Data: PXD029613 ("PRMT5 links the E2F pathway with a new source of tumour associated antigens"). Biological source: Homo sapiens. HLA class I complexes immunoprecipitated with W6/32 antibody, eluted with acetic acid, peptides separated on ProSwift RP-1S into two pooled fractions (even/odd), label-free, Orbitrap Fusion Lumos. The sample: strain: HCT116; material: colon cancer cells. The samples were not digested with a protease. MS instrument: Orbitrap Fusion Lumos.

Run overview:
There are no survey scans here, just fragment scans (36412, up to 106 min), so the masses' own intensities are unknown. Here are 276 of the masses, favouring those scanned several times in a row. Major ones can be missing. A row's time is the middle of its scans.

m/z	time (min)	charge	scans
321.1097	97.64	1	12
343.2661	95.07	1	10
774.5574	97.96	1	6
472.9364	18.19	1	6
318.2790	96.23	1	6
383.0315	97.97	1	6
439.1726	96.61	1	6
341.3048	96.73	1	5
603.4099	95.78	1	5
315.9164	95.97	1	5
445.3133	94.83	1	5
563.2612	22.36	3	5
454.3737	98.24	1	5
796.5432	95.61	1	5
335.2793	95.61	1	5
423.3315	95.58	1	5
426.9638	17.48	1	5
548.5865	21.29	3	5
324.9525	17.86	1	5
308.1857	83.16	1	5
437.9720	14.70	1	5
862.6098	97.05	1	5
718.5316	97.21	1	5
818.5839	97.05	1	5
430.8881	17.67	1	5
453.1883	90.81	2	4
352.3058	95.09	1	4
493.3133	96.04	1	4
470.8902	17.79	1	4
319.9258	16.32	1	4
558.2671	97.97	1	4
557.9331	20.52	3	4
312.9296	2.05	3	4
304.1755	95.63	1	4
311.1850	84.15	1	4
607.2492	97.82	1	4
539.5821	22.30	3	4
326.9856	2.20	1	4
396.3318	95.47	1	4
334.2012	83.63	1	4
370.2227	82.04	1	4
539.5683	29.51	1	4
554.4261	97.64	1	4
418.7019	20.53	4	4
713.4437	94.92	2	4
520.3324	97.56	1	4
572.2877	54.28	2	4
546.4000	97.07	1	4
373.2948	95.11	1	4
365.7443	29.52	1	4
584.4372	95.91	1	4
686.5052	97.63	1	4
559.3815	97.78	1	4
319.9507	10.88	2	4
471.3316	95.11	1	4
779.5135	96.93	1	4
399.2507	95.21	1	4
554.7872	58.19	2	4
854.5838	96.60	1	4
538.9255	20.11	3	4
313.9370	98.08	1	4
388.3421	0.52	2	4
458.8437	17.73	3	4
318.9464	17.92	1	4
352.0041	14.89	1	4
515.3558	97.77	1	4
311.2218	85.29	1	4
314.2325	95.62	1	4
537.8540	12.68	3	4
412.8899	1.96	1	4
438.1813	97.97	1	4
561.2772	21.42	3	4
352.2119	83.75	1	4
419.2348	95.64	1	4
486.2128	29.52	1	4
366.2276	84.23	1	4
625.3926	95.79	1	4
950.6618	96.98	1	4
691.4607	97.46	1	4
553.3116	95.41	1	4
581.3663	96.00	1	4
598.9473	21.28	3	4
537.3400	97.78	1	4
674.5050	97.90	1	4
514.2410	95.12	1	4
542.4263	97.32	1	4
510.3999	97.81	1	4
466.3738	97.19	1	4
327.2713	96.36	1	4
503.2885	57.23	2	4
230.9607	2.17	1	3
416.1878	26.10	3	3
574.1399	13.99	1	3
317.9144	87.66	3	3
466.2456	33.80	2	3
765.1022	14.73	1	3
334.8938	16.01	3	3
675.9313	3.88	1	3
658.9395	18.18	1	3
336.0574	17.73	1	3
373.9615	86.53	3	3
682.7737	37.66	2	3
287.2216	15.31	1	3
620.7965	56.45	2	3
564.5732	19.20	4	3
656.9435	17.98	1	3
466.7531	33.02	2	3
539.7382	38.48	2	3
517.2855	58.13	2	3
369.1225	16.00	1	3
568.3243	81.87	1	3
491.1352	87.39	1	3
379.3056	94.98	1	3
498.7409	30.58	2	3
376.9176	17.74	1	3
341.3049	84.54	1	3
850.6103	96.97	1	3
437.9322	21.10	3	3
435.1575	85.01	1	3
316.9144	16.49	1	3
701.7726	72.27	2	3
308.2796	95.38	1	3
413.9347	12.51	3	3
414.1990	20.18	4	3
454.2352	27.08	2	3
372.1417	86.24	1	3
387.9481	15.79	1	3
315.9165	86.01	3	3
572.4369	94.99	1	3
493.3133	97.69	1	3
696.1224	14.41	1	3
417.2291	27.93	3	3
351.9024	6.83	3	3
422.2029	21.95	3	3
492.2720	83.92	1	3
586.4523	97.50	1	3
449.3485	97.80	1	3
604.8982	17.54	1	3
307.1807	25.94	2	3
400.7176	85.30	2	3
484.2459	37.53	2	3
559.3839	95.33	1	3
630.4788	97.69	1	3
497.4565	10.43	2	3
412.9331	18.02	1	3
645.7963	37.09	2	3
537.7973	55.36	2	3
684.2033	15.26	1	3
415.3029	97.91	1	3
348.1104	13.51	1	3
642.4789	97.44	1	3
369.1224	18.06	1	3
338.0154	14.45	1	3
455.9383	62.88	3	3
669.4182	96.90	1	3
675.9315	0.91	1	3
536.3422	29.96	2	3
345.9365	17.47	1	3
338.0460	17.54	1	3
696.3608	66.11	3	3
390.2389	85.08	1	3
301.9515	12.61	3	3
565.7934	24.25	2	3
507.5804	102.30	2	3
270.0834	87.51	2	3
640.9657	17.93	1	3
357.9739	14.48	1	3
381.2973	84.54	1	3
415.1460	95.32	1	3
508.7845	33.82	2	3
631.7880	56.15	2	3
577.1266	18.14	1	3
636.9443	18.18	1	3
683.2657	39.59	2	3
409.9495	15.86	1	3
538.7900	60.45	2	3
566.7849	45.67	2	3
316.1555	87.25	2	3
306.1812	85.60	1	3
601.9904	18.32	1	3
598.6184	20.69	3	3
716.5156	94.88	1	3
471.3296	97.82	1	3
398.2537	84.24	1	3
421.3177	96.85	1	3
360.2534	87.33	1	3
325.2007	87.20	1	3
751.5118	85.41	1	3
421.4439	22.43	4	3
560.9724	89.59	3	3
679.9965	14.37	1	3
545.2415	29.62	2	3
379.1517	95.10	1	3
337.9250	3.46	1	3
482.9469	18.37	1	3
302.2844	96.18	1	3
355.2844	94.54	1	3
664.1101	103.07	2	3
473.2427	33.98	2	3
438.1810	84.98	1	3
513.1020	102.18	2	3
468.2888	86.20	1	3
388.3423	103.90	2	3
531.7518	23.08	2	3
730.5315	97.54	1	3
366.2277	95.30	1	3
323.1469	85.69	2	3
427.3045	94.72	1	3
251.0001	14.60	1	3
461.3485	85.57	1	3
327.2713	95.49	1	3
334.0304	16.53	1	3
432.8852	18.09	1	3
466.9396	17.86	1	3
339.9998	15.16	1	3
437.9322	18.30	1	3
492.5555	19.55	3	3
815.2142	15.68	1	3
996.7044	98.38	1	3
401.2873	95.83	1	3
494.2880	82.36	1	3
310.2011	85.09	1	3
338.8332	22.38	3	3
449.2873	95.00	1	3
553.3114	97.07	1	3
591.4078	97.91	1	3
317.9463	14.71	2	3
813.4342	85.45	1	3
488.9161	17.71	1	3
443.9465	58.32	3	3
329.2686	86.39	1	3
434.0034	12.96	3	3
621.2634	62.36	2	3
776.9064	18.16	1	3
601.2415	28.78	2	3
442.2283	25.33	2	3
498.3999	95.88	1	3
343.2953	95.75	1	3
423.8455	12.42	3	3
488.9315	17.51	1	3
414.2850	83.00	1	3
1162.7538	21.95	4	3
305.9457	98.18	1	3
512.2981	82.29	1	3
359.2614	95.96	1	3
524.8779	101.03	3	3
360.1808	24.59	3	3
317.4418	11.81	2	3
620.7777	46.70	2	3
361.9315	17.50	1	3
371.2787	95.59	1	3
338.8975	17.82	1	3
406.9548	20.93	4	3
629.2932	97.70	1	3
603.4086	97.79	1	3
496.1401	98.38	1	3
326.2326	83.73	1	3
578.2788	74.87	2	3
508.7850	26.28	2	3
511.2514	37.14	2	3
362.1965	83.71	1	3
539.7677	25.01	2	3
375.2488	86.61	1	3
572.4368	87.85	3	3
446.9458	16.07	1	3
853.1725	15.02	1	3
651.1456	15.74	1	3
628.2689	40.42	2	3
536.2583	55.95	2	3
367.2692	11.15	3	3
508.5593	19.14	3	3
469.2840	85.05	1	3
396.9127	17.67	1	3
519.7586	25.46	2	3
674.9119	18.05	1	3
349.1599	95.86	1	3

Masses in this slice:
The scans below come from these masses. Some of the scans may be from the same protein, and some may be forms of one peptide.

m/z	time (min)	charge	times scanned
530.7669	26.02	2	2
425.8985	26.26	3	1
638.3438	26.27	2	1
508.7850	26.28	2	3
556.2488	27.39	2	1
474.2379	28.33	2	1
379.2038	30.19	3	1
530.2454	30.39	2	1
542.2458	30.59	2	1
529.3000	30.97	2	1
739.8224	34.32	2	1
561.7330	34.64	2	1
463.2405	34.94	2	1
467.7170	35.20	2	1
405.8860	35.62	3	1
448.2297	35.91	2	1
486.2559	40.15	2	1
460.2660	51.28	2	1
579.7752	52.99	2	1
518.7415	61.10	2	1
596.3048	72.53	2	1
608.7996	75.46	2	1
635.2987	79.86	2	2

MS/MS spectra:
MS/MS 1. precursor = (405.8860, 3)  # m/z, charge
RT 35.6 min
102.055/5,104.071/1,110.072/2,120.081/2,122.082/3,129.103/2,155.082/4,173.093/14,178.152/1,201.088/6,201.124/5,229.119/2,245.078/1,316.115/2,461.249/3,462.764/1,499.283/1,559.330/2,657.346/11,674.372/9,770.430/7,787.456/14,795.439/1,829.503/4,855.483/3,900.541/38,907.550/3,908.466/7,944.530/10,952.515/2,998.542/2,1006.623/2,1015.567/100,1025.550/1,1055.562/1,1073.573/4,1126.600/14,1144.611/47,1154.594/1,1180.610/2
Fragment annotation:
461.249 y5
674.372 y7 +GR
787.456 y8 +L
900.541 y9 +L
1015.567 y10 +D
1144.611 y11 +E
201.088 b2 +AE
316.115 b3 +D
1055.562 b10
1126.600 b11 +A
657.346 y7-NH3
770.430 y8-NH3
998.542 y10-NH3
499.283 y10-H2O^2
173.093 a2
201.124 internal DL-CO
229.119 internal DL
245.078 internal ED
102.055 imm. E
Leading candidate: AEDLLGRGSRAA
Probability correct: 99%

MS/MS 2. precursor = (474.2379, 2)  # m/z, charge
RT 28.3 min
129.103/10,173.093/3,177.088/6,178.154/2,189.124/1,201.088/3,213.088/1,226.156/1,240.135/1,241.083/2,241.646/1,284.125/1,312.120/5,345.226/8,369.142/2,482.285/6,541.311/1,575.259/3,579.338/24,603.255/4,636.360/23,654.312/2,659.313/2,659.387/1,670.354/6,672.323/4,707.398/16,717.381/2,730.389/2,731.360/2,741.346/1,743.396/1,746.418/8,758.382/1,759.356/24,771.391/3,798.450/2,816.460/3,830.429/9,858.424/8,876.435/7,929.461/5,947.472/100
Fragment annotation:
189.124 y2 +VA
345.226 y3 +R
482.285 y4 +H
241.646 y4^2
579.338 y5 +P
636.360 y6 +G
707.398 y7 +A
241.083 b2 +[Gln->pyro-Glu]-QE
312.120 b3 +A
369.142 b4 +G
603.255 b6 +PH
759.356 b7 +R
858.424 b8 +V
741.346 b7-H2O
213.088 a2
284.125 a3
575.259 a6
731.360 a7
830.429 a8
947.472 precursor
173.093 internal EA-CO
201.088 internal EA
Leading candidate: [Gln->pyro-Glu]-QEAGPHRVA
Probability correct: 99%

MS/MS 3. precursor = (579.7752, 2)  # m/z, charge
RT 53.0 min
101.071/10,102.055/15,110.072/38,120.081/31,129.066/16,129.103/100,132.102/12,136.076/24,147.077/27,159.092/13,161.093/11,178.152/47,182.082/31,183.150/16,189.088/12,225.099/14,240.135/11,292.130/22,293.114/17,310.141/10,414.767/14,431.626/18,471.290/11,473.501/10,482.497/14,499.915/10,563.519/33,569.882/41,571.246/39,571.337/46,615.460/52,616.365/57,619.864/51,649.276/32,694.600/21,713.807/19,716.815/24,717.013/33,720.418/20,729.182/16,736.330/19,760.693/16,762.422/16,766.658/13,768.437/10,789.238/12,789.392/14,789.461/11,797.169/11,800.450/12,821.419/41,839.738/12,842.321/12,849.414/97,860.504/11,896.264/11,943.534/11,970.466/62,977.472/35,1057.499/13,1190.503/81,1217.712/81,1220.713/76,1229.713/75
Fragment annotation:
182.082 y1 +Y
310.141 y2 +Q
970.466 y7
1057.499 y8 +S
189.088 b2 +TS
736.330 b6
849.414 b7 +I
977.472 b8 +Q
292.130 y2-H2O
293.114 y2-NH3
571.246 b5-H2O
161.093 a2
821.419 a7
101.071 imm. Q
102.055 imm. E
120.081 imm. F
136.076 imm. Y
Leading candidate: TSEDRFIQY
Probability correct: 98%

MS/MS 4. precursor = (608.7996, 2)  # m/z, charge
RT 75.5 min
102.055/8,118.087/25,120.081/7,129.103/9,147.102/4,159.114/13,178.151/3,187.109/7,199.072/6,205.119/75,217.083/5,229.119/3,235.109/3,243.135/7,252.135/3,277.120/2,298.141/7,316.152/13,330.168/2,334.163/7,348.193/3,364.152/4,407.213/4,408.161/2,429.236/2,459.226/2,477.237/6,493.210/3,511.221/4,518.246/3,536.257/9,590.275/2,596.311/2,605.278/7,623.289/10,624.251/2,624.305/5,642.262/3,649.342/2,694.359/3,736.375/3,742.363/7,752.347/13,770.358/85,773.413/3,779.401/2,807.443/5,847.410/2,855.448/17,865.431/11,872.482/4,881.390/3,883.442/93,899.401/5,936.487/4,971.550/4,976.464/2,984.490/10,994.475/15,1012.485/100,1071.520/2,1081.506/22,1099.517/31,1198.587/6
Fragment annotation:
118.087 y1 +V
205.119 y2 +S
334.163 y3 +E
407.213 b3 +KMF
536.257 b4 +E
623.289 b5 +S
770.358 b6 +F
883.442 b7 +I
1012.485 b8 +E
1099.517 b9 +S
187.109 y2-H2O
316.152 y3-H2O
429.236 y4-H2O
518.246 b4-H2O
605.278 b5-H2O
752.347 b6-H2O
865.431 b7-H2O
994.475 b8-H2O
1081.506 b9-H2O
742.363 a6
855.448 a7
984.490 a8
1071.520 a9
199.072 internal ES-H2O
217.083 internal ES
235.109 internal SF
243.135 internal IE
277.120 internal FE
330.168 internal IES
348.193 internal SFI
364.152 internal FES
408.161 internal MFE
477.237 internal ESFI
511.221 internal FESF
102.055 imm. E
120.081 imm. F
Leading candidate: KMFESFIESV
Probability correct: 99%

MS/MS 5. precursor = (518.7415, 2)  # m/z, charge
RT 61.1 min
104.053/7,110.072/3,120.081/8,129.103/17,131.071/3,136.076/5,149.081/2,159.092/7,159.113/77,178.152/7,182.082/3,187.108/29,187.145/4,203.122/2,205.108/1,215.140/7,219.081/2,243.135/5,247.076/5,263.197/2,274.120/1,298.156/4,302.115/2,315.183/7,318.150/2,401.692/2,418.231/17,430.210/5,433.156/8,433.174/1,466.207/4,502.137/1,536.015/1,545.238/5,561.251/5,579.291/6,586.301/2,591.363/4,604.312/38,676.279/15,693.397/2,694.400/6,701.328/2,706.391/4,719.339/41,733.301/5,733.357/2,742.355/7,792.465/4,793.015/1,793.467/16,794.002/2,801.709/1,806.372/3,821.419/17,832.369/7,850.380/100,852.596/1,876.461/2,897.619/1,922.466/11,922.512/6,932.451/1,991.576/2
Fragment annotation:
418.231 y4
604.312 y5 +W
719.339 y6 +D
850.380 y7 +M
187.108 b2 +SV
318.150 b3 +M
433.174 b4 +D
586.301 y5-H2O
701.328 y6-H2O
832.369 y7-H2O
159.113 a2
219.081 internal MD-CO
247.076 internal MD
274.120 internal DW-CO
302.115 internal DW
315.183 internal WK
430.210 internal DWK
433.156 internal MDW
545.238 internal DWKD
561.251 internal MDWK
104.053 imm. M
159.092 imm. W
Leading candidate: SVMDWKDGV
Probability correct: 98%

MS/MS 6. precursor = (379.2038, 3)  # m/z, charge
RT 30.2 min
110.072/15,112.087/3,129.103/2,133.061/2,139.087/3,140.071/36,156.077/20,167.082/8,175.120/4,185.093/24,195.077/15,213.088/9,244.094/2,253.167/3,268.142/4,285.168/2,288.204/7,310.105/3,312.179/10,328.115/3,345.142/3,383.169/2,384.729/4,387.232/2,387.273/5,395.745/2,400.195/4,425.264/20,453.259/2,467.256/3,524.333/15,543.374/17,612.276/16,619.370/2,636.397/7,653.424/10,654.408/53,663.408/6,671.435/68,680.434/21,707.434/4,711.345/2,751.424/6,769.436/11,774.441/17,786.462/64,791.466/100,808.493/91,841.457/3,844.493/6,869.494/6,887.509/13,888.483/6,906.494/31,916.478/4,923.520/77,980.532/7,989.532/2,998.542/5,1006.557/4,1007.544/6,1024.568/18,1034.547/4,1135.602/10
Fragment annotation:
156.077 y1 +H
312.179 y2 +R
425.264 y3 +L
524.333 y4 +V
680.434 y5 +R
808.493 y6 +Q
923.520 y7 +D
1024.568 y8 +T
213.088 b2 +[Gln->pyro-Glu]-QT
328.115 b3 +D
612.276 b5 +QR
711.345 b6 +V
980.532 b8 +LR
663.408 y5-NH3
791.466 y6-NH3
906.494 y7-NH3
453.259 y7-H2O^2
1006.557 y8-H2O
1007.544 y8-NH3
195.077 b2-H2O
310.105 b3-H2O
185.093 a2
1135.602 precursor
244.094 internal DQ
285.168 internal QR
345.142 internal TDQ
400.195 internal DQR
110.072 imm. H
112.087 imm. R-NH3
Leading candidate: [Gln->pyro-Glu]-QTDQRVLRH
Probability correct: 99%

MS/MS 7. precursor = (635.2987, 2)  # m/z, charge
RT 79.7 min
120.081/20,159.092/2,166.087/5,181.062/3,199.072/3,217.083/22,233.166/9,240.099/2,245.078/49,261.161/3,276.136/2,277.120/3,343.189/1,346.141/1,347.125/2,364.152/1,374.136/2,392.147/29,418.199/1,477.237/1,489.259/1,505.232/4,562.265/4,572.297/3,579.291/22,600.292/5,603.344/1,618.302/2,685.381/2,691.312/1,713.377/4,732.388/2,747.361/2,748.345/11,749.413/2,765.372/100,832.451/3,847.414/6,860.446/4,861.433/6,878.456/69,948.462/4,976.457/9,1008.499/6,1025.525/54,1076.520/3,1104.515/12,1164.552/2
Fragment annotation:
166.087 y1 +F
579.291 y4 +REQ
765.372 y5 +W
878.456 y6 +L
1025.525 y7 +F
245.078 b2 +DE
392.147 b3 +F
505.232 b4 +L
691.312 b5 +W
847.414 b6 +R
976.457 b7 +E
1104.515 b8 +Q
276.136 y2-H2O
277.120 y2-NH3
562.265 y4-NH3
747.361 y5-H2O
748.345 y5-NH3
860.446 y6-H2O
861.433 y6-NH3
1008.499 y7-NH3
374.136 b3-H2O
217.083 a2
364.152 a3
477.237 a4
948.462 a7
1076.520 a8
233.166 internal FL-CO
261.161 internal FL
343.189 internal WR
600.292 internal WREQ
603.344 internal FLWR
120.081 imm. F
159.092 imm. W
Leading candidate: DEFLWREQF
Probability correct: 99%

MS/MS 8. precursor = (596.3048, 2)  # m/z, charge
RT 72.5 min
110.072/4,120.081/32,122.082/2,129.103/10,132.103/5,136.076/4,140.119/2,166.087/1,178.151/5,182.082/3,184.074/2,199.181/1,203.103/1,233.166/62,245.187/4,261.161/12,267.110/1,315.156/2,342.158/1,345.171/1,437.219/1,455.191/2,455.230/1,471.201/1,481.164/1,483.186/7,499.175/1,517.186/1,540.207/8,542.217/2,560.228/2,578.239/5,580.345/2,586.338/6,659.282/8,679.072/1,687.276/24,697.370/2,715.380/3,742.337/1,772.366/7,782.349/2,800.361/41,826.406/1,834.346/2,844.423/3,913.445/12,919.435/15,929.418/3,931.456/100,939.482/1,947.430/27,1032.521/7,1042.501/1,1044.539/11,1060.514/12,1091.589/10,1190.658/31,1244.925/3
Fragment annotation:
132.103 y1 +L
245.187 y2 +L
586.338 y5 +HGF
715.380 y6 +E
844.423 y7 +E
931.456 y8 +S
1044.539 y9 +I
261.161 b2 +FI
800.361 b7
947.430 b8 +F
1060.514 b9 +L
697.370 y6-H2O
826.406 y7-H2O
913.445 y8-H2O
782.349 b7-H2O
929.418 b8-H2O
1042.501 b9-H2O
233.166 a2
772.366 a7
919.435 a8
1032.521 a9
267.110 internal EH
342.158 internal HGF
471.201 internal EHGF
483.186 internal SEEH
110.072 imm. H
120.081 imm. F
Leading candidate: FISEEHGFLL
Probability correct: 99%

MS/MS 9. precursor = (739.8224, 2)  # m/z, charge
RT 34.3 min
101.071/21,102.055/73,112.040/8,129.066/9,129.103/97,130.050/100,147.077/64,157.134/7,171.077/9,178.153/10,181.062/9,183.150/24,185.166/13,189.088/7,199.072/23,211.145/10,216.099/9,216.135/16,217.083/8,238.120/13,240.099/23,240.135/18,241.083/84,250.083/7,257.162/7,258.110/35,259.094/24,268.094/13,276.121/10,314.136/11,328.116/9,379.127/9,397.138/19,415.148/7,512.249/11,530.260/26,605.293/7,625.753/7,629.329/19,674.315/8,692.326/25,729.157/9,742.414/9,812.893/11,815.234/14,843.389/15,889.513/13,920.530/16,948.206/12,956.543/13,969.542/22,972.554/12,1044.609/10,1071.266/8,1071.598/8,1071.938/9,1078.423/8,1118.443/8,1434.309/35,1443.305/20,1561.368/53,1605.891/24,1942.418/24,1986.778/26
Fragment annotation: -
Leading candidate: unassigned

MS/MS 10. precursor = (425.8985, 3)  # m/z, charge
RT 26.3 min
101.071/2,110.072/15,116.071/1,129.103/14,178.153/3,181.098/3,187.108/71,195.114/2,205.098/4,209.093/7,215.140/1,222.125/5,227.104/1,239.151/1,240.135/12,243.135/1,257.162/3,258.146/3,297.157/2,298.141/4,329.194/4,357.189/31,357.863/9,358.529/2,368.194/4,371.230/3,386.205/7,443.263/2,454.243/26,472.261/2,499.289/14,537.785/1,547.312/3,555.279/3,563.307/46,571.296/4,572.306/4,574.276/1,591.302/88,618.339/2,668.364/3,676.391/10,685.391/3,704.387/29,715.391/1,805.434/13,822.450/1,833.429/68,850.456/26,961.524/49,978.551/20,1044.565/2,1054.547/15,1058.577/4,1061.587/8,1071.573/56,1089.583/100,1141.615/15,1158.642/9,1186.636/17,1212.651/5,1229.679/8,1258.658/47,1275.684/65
Fragment annotation:
187.108 y2 +PA
443.263 y4 +KQ
572.306 y5 +E
685.391 y6 +L
822.450 y7 +H
357.189 b3 +REA
454.243 b4 +P
591.302 b5 +H
704.387 b6 +L
833.429 b7 +E
961.524 b8 +K
1089.583 b9 +Q
1186.636 b10 +P
297.157 y3-H2O
298.141 y3-NH3
555.279 y5-NH3
668.364 y6-NH3
574.276 b5-NH3
472.261 b8-H2O^2
1071.573 b9-H2O
329.194 a3
563.307 a5
676.391 a6
805.434 a7
1061.587 a9
1158.642 a10
1275.684 precursor
215.140 internal LE-CO
240.135 internal EK-H2O
243.135 internal LE
257.162 internal KQ
258.146 internal EK
368.194 internal EKQ-H2O
371.230 internal LEK
386.205 internal EKQ
499.289 internal LEKQ
101.071 imm. Q
110.072 imm. H
Leading candidate: REAPHLEKQPA
Probability correct: 99%

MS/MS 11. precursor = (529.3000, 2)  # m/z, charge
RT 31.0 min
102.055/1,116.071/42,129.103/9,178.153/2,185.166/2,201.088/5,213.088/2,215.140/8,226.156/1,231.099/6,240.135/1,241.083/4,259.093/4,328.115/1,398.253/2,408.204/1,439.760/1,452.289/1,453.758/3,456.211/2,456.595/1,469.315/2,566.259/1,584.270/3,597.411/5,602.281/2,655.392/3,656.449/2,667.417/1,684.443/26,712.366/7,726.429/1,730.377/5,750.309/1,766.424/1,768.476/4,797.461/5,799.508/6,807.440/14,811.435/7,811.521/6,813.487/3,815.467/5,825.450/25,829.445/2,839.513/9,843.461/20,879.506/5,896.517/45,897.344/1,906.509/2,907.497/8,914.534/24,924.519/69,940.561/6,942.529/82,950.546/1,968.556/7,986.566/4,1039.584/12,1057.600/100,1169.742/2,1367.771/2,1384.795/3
Fragment annotation:
116.071 y1 +P
215.140 y2 +V
799.508 y7
259.093 b2 +EE
602.281 b5 +SKQ
730.377 b6 +K
843.461 b7 +L
942.529 b8 +V
241.083 b2-H2O
328.115 b3-H2O
456.211 b4-H2O
584.270 b5-H2O
712.366 b6-H2O
825.450 b7-H2O
924.519 b8-H2O
102.055 a1
231.099 a2
815.467 a7
914.534 a8
1057.600 precursor
469.315 internal QKLV
Leading candidate: EESKQKLVP
Probability correct: 99%

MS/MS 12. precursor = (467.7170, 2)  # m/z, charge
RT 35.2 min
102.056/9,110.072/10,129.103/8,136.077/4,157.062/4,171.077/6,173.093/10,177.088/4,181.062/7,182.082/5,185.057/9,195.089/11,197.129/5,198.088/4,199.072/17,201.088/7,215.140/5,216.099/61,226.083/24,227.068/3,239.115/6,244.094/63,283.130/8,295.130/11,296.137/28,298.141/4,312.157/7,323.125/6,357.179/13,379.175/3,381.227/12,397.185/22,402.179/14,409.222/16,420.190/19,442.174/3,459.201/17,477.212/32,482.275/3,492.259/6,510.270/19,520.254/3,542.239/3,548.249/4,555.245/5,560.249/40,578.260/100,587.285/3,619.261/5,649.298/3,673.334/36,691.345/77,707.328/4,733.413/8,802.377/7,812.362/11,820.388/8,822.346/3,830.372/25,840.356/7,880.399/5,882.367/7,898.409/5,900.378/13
Fragment annotation:
182.082 y1 +Y
283.130 y2 +T
420.190 y3 +H
477.212 y4 +G
578.260 y5 +T
691.345 y6 +I
820.388 y7 +E
244.094 b2 +NE
357.179 b3 +I
402.179 y3-H2O
560.249 y5-H2O
673.334 y6-H2O
802.377 y7-H2O
226.083 b2-H2O
227.068 b2-NH3
216.099 a2
459.201 precursor-NH3^2
195.089 internal GH
197.129 internal IT-H2O
215.140 internal IT
239.115 internal HT
296.137 internal TGH
397.185 internal TGHT
409.222 internal ITGH
102.056 imm. E
110.072 imm. H
136.077 imm. Y
Leading candidate: NEITGHTY
Probability correct: 99%

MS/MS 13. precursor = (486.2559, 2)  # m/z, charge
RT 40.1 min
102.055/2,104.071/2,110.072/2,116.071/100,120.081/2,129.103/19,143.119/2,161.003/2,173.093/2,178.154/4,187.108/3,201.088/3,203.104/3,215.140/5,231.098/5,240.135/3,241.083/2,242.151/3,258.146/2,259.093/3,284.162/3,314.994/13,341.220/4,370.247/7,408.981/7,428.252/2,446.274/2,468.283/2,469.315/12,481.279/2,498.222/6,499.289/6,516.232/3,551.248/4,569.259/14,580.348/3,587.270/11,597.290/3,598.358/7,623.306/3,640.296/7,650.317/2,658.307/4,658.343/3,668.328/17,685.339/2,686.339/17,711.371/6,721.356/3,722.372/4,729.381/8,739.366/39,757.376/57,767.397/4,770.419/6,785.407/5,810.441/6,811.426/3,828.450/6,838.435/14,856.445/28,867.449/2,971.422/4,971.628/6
Fragment annotation:
116.071 y1 +P
215.140 y2 +V
259.093 b2 +EE
516.232 b4 +EK
587.270 b5 +A
686.339 b6 +V
757.376 b7 +A
856.445 b8 +V
241.083 b2-H2O
498.222 b4-H2O
569.259 b5-H2O
668.328 b6-H2O
739.366 b7-H2O
838.435 b8-H2O
102.055 a1
231.098 a2
658.343 a6
729.381 a7
828.450 a8
240.135 internal EK-H2O
242.151 internal AVA
258.146 internal EK
341.220 internal AVAV
370.247 internal KAVA
428.252 internal EKAV
Leading candidate: EEEKAVAVP
Probability correct: 99%

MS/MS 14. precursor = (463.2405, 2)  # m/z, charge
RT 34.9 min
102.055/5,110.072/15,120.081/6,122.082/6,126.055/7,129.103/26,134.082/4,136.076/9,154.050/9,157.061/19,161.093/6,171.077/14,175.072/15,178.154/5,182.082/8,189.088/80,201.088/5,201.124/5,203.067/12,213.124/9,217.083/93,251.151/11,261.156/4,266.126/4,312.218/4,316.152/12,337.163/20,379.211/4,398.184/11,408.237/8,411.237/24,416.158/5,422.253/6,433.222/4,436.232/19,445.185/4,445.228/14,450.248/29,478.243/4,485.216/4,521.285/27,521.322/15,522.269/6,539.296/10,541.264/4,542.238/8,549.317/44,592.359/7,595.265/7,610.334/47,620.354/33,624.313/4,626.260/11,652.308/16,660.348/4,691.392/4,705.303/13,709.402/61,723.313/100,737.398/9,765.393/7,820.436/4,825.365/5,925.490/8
Fragment annotation:
161.093 y2 +AA
411.237 y4 +HL
539.296 y5 +Q
610.334 y6 +A
709.402 y7 +V
217.083 b2 +SE
316.152 b3 +V
652.308 b6 +AQH
765.393 b7 +L
522.269 y5-NH3
820.436 y8-H2O
189.088 a2
624.313 a6
737.398 a7
337.163 internal AQH
379.211 internal QHL
436.232 internal VAQH
450.248 internal AQHL
102.055 imm. E
110.072 imm. H
Leading candidate: SEVAQHLAA
Probability correct: 99%

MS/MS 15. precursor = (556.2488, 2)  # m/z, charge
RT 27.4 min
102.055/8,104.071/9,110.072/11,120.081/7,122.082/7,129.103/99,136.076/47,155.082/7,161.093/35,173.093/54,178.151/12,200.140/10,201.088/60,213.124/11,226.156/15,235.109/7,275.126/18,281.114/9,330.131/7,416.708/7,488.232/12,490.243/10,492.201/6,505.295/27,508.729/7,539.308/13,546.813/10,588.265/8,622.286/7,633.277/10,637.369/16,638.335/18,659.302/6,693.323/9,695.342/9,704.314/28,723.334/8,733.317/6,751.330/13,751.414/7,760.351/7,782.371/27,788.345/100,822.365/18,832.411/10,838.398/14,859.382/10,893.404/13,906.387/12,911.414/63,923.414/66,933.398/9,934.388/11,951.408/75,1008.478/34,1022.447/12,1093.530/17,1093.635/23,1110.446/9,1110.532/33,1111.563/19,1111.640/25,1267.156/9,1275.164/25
Fragment annotation:
161.093 y2 +AA
695.342 y6
782.371 y7 +S
911.414 y8 +E
201.088 b2 +AE
330.131 b3 +E
659.302 b6 +SKN
788.345 b7 +E
951.408 b8 +Y
1022.447 b9 +A
893.404 y8-H2O
933.398 b8-H2O
934.388 b8-NH3
173.093 a2
760.351 a7
923.414 a8
235.109 internal YA
102.055 imm. E
136.076 imm. Y
Leading candidate: AEESKNEYAA
Probability correct: 99%

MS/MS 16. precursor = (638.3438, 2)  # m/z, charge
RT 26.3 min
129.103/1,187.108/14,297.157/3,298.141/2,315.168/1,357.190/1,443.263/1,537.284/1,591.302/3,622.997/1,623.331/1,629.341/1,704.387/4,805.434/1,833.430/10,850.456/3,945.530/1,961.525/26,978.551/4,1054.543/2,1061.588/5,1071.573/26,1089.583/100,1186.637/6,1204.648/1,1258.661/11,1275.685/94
Same neutral mass as scan 10, at another charge and at about the same time. The peaks in common include scan 10's b5, b6, b7, b8, b9, b10, y2 and y4.
Fragment annotation:
187.108 y2 +PA
315.168 y3 +Q
443.263 y4 +K
357.190 b3 +REA
591.302 b5 +PH
704.387 b6 +L
833.430 b7 +E
961.525 b8 +K
1089.583 b9 +Q
1186.637 b10 +P
297.157 y3-H2O
298.141 y3-NH3
1071.573 b9-H2O
805.434 a7
1061.588 a9
629.341 precursor-H2O^2
1275.685 precursor
Leading candidate: REAPHLEKQPA
Probability correct: 99%

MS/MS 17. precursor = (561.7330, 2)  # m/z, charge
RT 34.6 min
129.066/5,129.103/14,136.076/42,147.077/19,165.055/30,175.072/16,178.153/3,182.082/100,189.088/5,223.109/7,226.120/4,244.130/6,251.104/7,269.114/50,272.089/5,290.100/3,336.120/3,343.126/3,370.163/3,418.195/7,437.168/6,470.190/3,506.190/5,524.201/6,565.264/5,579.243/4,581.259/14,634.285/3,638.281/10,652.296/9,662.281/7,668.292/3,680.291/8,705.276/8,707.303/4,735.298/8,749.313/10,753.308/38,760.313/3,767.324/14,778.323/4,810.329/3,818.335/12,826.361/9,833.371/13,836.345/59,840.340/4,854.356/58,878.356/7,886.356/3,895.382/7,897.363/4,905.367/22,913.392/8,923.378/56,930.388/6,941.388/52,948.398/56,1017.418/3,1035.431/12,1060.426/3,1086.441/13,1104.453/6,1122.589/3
Fragment annotation:
182.082 y1 +Y
269.114 y2 +S
370.163 y3 +T
705.276 y6 +YGD
833.371 y7 +K
948.398 y8 +D
1035.431 y9 +S
175.072 b2 +SS
290.100 b3 +D
418.195 b4 +K
581.259 b5 +Y
638.281 b6 +G
753.308 b7 +D
854.356 b8 +T
941.388 b9 +S
251.104 y2-H2O
524.201 y5-H2O
930.388 y8-H2O
1017.418 y9-H2O
272.089 b3-H2O
735.298 b7-H2O
836.345 b8-H2O
923.378 b9-H2O
147.077 a2
826.361 a8
913.392 a9
189.088 internal TS
244.130 internal DK
336.120 internal YGD
437.168 internal YGDT
136.076 imm. Y
Leading candidate: SSDKYGDTSY
Probability correct: 99%

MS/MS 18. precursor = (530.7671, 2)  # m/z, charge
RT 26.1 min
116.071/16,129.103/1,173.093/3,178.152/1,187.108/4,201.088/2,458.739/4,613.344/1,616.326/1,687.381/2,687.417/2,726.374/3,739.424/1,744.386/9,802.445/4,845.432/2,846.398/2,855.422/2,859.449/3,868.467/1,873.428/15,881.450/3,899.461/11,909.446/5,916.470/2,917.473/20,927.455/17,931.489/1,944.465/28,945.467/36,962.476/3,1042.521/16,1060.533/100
Fragment annotation:
116.071 y1 +P
687.417 y6
802.445 y7 +D
931.489 y8 +E
846.398 b7
945.467 b8 +V
927.455 b8-H2O
917.473 a8
1060.533 precursor
Leading candidate: EEDKRTSVP
Probability correct: 99%

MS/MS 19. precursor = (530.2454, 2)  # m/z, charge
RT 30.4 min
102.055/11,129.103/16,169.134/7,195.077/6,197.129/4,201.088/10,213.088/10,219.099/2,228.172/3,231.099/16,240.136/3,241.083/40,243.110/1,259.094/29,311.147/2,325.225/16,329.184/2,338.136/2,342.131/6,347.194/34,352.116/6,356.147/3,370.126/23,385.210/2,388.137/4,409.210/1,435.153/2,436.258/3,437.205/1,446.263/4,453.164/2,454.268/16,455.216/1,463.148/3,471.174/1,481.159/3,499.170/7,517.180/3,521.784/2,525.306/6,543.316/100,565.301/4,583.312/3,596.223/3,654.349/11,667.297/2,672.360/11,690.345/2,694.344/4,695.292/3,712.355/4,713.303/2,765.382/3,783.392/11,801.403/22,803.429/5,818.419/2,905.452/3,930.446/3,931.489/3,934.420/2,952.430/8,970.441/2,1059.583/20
Fragment annotation:
219.099 y2 +EA
347.194 y3 +K
446.263 y4 +V
543.316 y5 +P
672.360 y6 +E
801.403 y7 +E
930.446 y8 +E
259.094 b2 +EE
388.137 b3 +E
517.180 b4 +E
713.303 b6 +PV
970.441 b8 +KE
201.088 y2-H2O
329.184 y3-H2O
525.306 y5-H2O
654.349 y6-H2O
783.392 y7-H2O
241.083 b2-H2O
370.126 b3-H2O
499.170 b4-H2O
596.223 b5-H2O
695.292 b6-H2O
952.430 b8-H2O
102.055 a1
231.099 a2
169.134 internal PV-CO
197.129 internal PV
228.172 internal VK
325.225 internal PVK
338.136 internal EEP-H2O
356.147 internal EEP
454.268 internal EPVK
455.216 internal EEPV
Leading candidate: EEEEPVKEA
Probability correct: 99%

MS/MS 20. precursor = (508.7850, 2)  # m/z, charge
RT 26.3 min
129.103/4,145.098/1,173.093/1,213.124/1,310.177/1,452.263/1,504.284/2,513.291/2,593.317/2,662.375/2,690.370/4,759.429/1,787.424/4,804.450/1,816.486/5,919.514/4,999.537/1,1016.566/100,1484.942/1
Fragment annotation:
213.124 y2 +PP
310.177 y3 +P
504.284 y5 +PP
513.291 b4
804.450 b7 +PPP
593.317 b5-NH3
690.370 b6-NH3
787.424 b7-NH3
1016.566 precursor
Leading candidate: ERARPPPPP
Probability correct: 85%

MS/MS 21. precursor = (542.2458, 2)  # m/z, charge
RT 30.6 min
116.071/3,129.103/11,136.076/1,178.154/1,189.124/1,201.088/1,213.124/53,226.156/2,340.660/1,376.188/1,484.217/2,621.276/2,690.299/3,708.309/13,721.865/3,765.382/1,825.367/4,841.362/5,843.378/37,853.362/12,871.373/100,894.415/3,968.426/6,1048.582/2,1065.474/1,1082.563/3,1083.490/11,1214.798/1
Fragment annotation:
116.071 y1 +P
213.124 y2 +P
376.188 y3 +Y
484.217 b4
621.276 b5 +H
708.309 b6 +S
871.373 b7 +Y
968.426 b8 +P
690.299 b6-H2O
853.362 b7-H2O
843.378 a7
1083.490 precursor
136.076 imm. Y
Leading candidate: [Gln->pyro-Glu]-QESRHSYPP
Probability correct: 99%

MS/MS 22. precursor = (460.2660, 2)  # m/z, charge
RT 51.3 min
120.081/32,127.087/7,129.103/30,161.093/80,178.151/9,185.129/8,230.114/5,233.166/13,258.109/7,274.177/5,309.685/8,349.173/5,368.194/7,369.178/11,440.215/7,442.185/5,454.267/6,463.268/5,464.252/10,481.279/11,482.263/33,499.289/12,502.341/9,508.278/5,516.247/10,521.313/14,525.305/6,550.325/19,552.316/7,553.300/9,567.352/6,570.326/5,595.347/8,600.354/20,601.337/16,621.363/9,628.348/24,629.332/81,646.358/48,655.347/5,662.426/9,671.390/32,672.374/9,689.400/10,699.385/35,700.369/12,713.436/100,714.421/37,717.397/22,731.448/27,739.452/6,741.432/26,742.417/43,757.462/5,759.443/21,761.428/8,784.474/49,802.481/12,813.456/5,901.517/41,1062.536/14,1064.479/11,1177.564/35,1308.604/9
Fragment annotation:
161.093 y2 +AA
274.177 y3 +I
662.426 y6 +KIF
258.109 b2 +QE
499.289 b4 +KI
646.358 b5 +F
759.443 b6 +I
368.194 b3-H2O
369.178 b3-NH3
481.279 b4-H2O
482.263 b4-NH3
628.348 b5-H2O
629.332 b5-NH3
741.432 b6-H2O
742.417 b6-NH3
813.456 b7-NH3
230.114 a2
731.448 a6
502.341 internal KIFI
120.081 imm. F
Leading candidate: QEKIFIAA
Probability correct: 98%

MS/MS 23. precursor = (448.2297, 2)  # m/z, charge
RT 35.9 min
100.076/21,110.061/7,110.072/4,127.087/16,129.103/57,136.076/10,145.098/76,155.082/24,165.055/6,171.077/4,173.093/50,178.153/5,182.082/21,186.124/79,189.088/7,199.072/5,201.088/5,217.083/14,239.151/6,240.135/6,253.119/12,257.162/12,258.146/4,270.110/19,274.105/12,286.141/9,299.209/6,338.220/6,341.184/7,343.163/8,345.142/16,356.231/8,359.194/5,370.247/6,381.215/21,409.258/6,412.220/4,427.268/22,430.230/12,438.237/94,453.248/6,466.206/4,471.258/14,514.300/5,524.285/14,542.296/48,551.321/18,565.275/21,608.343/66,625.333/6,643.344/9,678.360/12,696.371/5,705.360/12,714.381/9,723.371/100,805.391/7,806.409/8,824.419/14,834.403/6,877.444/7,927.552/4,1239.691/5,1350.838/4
Fragment annotation:
182.082 y1 +Y
253.119 y2 +A
381.215 y3 +K
438.237 y4 +G
551.321 y5 +I
608.343 y6 +G
723.371 y7 +D
824.419 y8 +T
173.093 b2 +AT
345.142 b4 +DG
643.344 b7 +IGK
714.381 b8 +A
705.360 y7-H2O
806.409 y8-H2O
155.082 b2-H2O
270.110 b3-H2O
625.333 b7-H2O
696.371 b8-H2O
145.098 a2
186.124 internal GK
189.088 internal TD-CO
199.072 internal TD-H2O
217.083 internal TD
257.162 internal GKA
274.105 internal TDG
286.141 internal DGI
299.209 internal IGK
343.163 internal DGIG
356.231 internal GIGK
370.247 internal IGKA
136.076 imm. Y
Leading candidate: ATDGIGKAY
Probability correct: 99%

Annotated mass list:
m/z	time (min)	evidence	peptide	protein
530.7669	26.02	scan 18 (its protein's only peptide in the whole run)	EEDKRTSVP	RAD54L2 (rests on one peptide)
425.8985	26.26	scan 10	REAPHLEKQPA	AKIP1
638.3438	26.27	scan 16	REAPHLEKQPA	AKIP1
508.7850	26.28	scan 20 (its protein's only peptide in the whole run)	ERARPPPPP	TPRN (rests on one peptide)
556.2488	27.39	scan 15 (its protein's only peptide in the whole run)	AEESKNEYAA	TRIP10 (rests on one peptide)
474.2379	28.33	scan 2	[Gln->pyro-Glu]-QEAGPHRVA	KDM5C
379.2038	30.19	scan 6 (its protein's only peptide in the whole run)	[Gln->pyro-Glu]-QTDQRVLRH	SGSM3 (rests on one peptide)
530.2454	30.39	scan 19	EEEEPVKEA	NCL
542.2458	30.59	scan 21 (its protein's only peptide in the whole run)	[Gln->pyro-Glu]-QESRHSYPP	AJUBA (rests on one peptide)
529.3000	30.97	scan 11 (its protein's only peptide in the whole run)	EESKQKLVP	NPRL2 (rests on one peptide)
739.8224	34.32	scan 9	no label	-
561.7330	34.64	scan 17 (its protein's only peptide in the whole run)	SSDKYGDTSY	ZNF330 (rests on one peptide)
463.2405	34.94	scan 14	SEVAQHLAA	GPD2
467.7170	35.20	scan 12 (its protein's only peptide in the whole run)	NEITGHTY	DENND5B (or a close relative) (rests on one peptide)
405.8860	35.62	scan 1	AEDLLGRGSRAA	SUPT16H
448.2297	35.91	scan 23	ATDGIGKAY	HSDL1
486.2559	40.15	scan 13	EEEKAVAVP	L3MBTL3
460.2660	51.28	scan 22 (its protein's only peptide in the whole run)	QEKIFIAA	BBS7 (rests on one peptide)
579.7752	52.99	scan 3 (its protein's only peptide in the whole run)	TSEDRFIQY	PDE8A (rests on one peptide)
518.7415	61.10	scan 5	SVMDWKDGV	L3MBTL3
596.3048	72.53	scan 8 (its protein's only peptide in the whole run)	FISEEHGFLL	IFT140 (rests on one peptide)
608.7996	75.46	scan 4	KMFESFIESV	PRKAR2A
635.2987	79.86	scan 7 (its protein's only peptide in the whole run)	DEFLWREQF	FBXW5 (rests on one peptide)

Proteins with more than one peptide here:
- Scans 5 and 13: 2 peptides of Lethal(3)malignant brain tumor-like protein 3 (L3MBTL3, Q96JM7). These scans cover residues 17-25 and 239-247 of its 780 residues.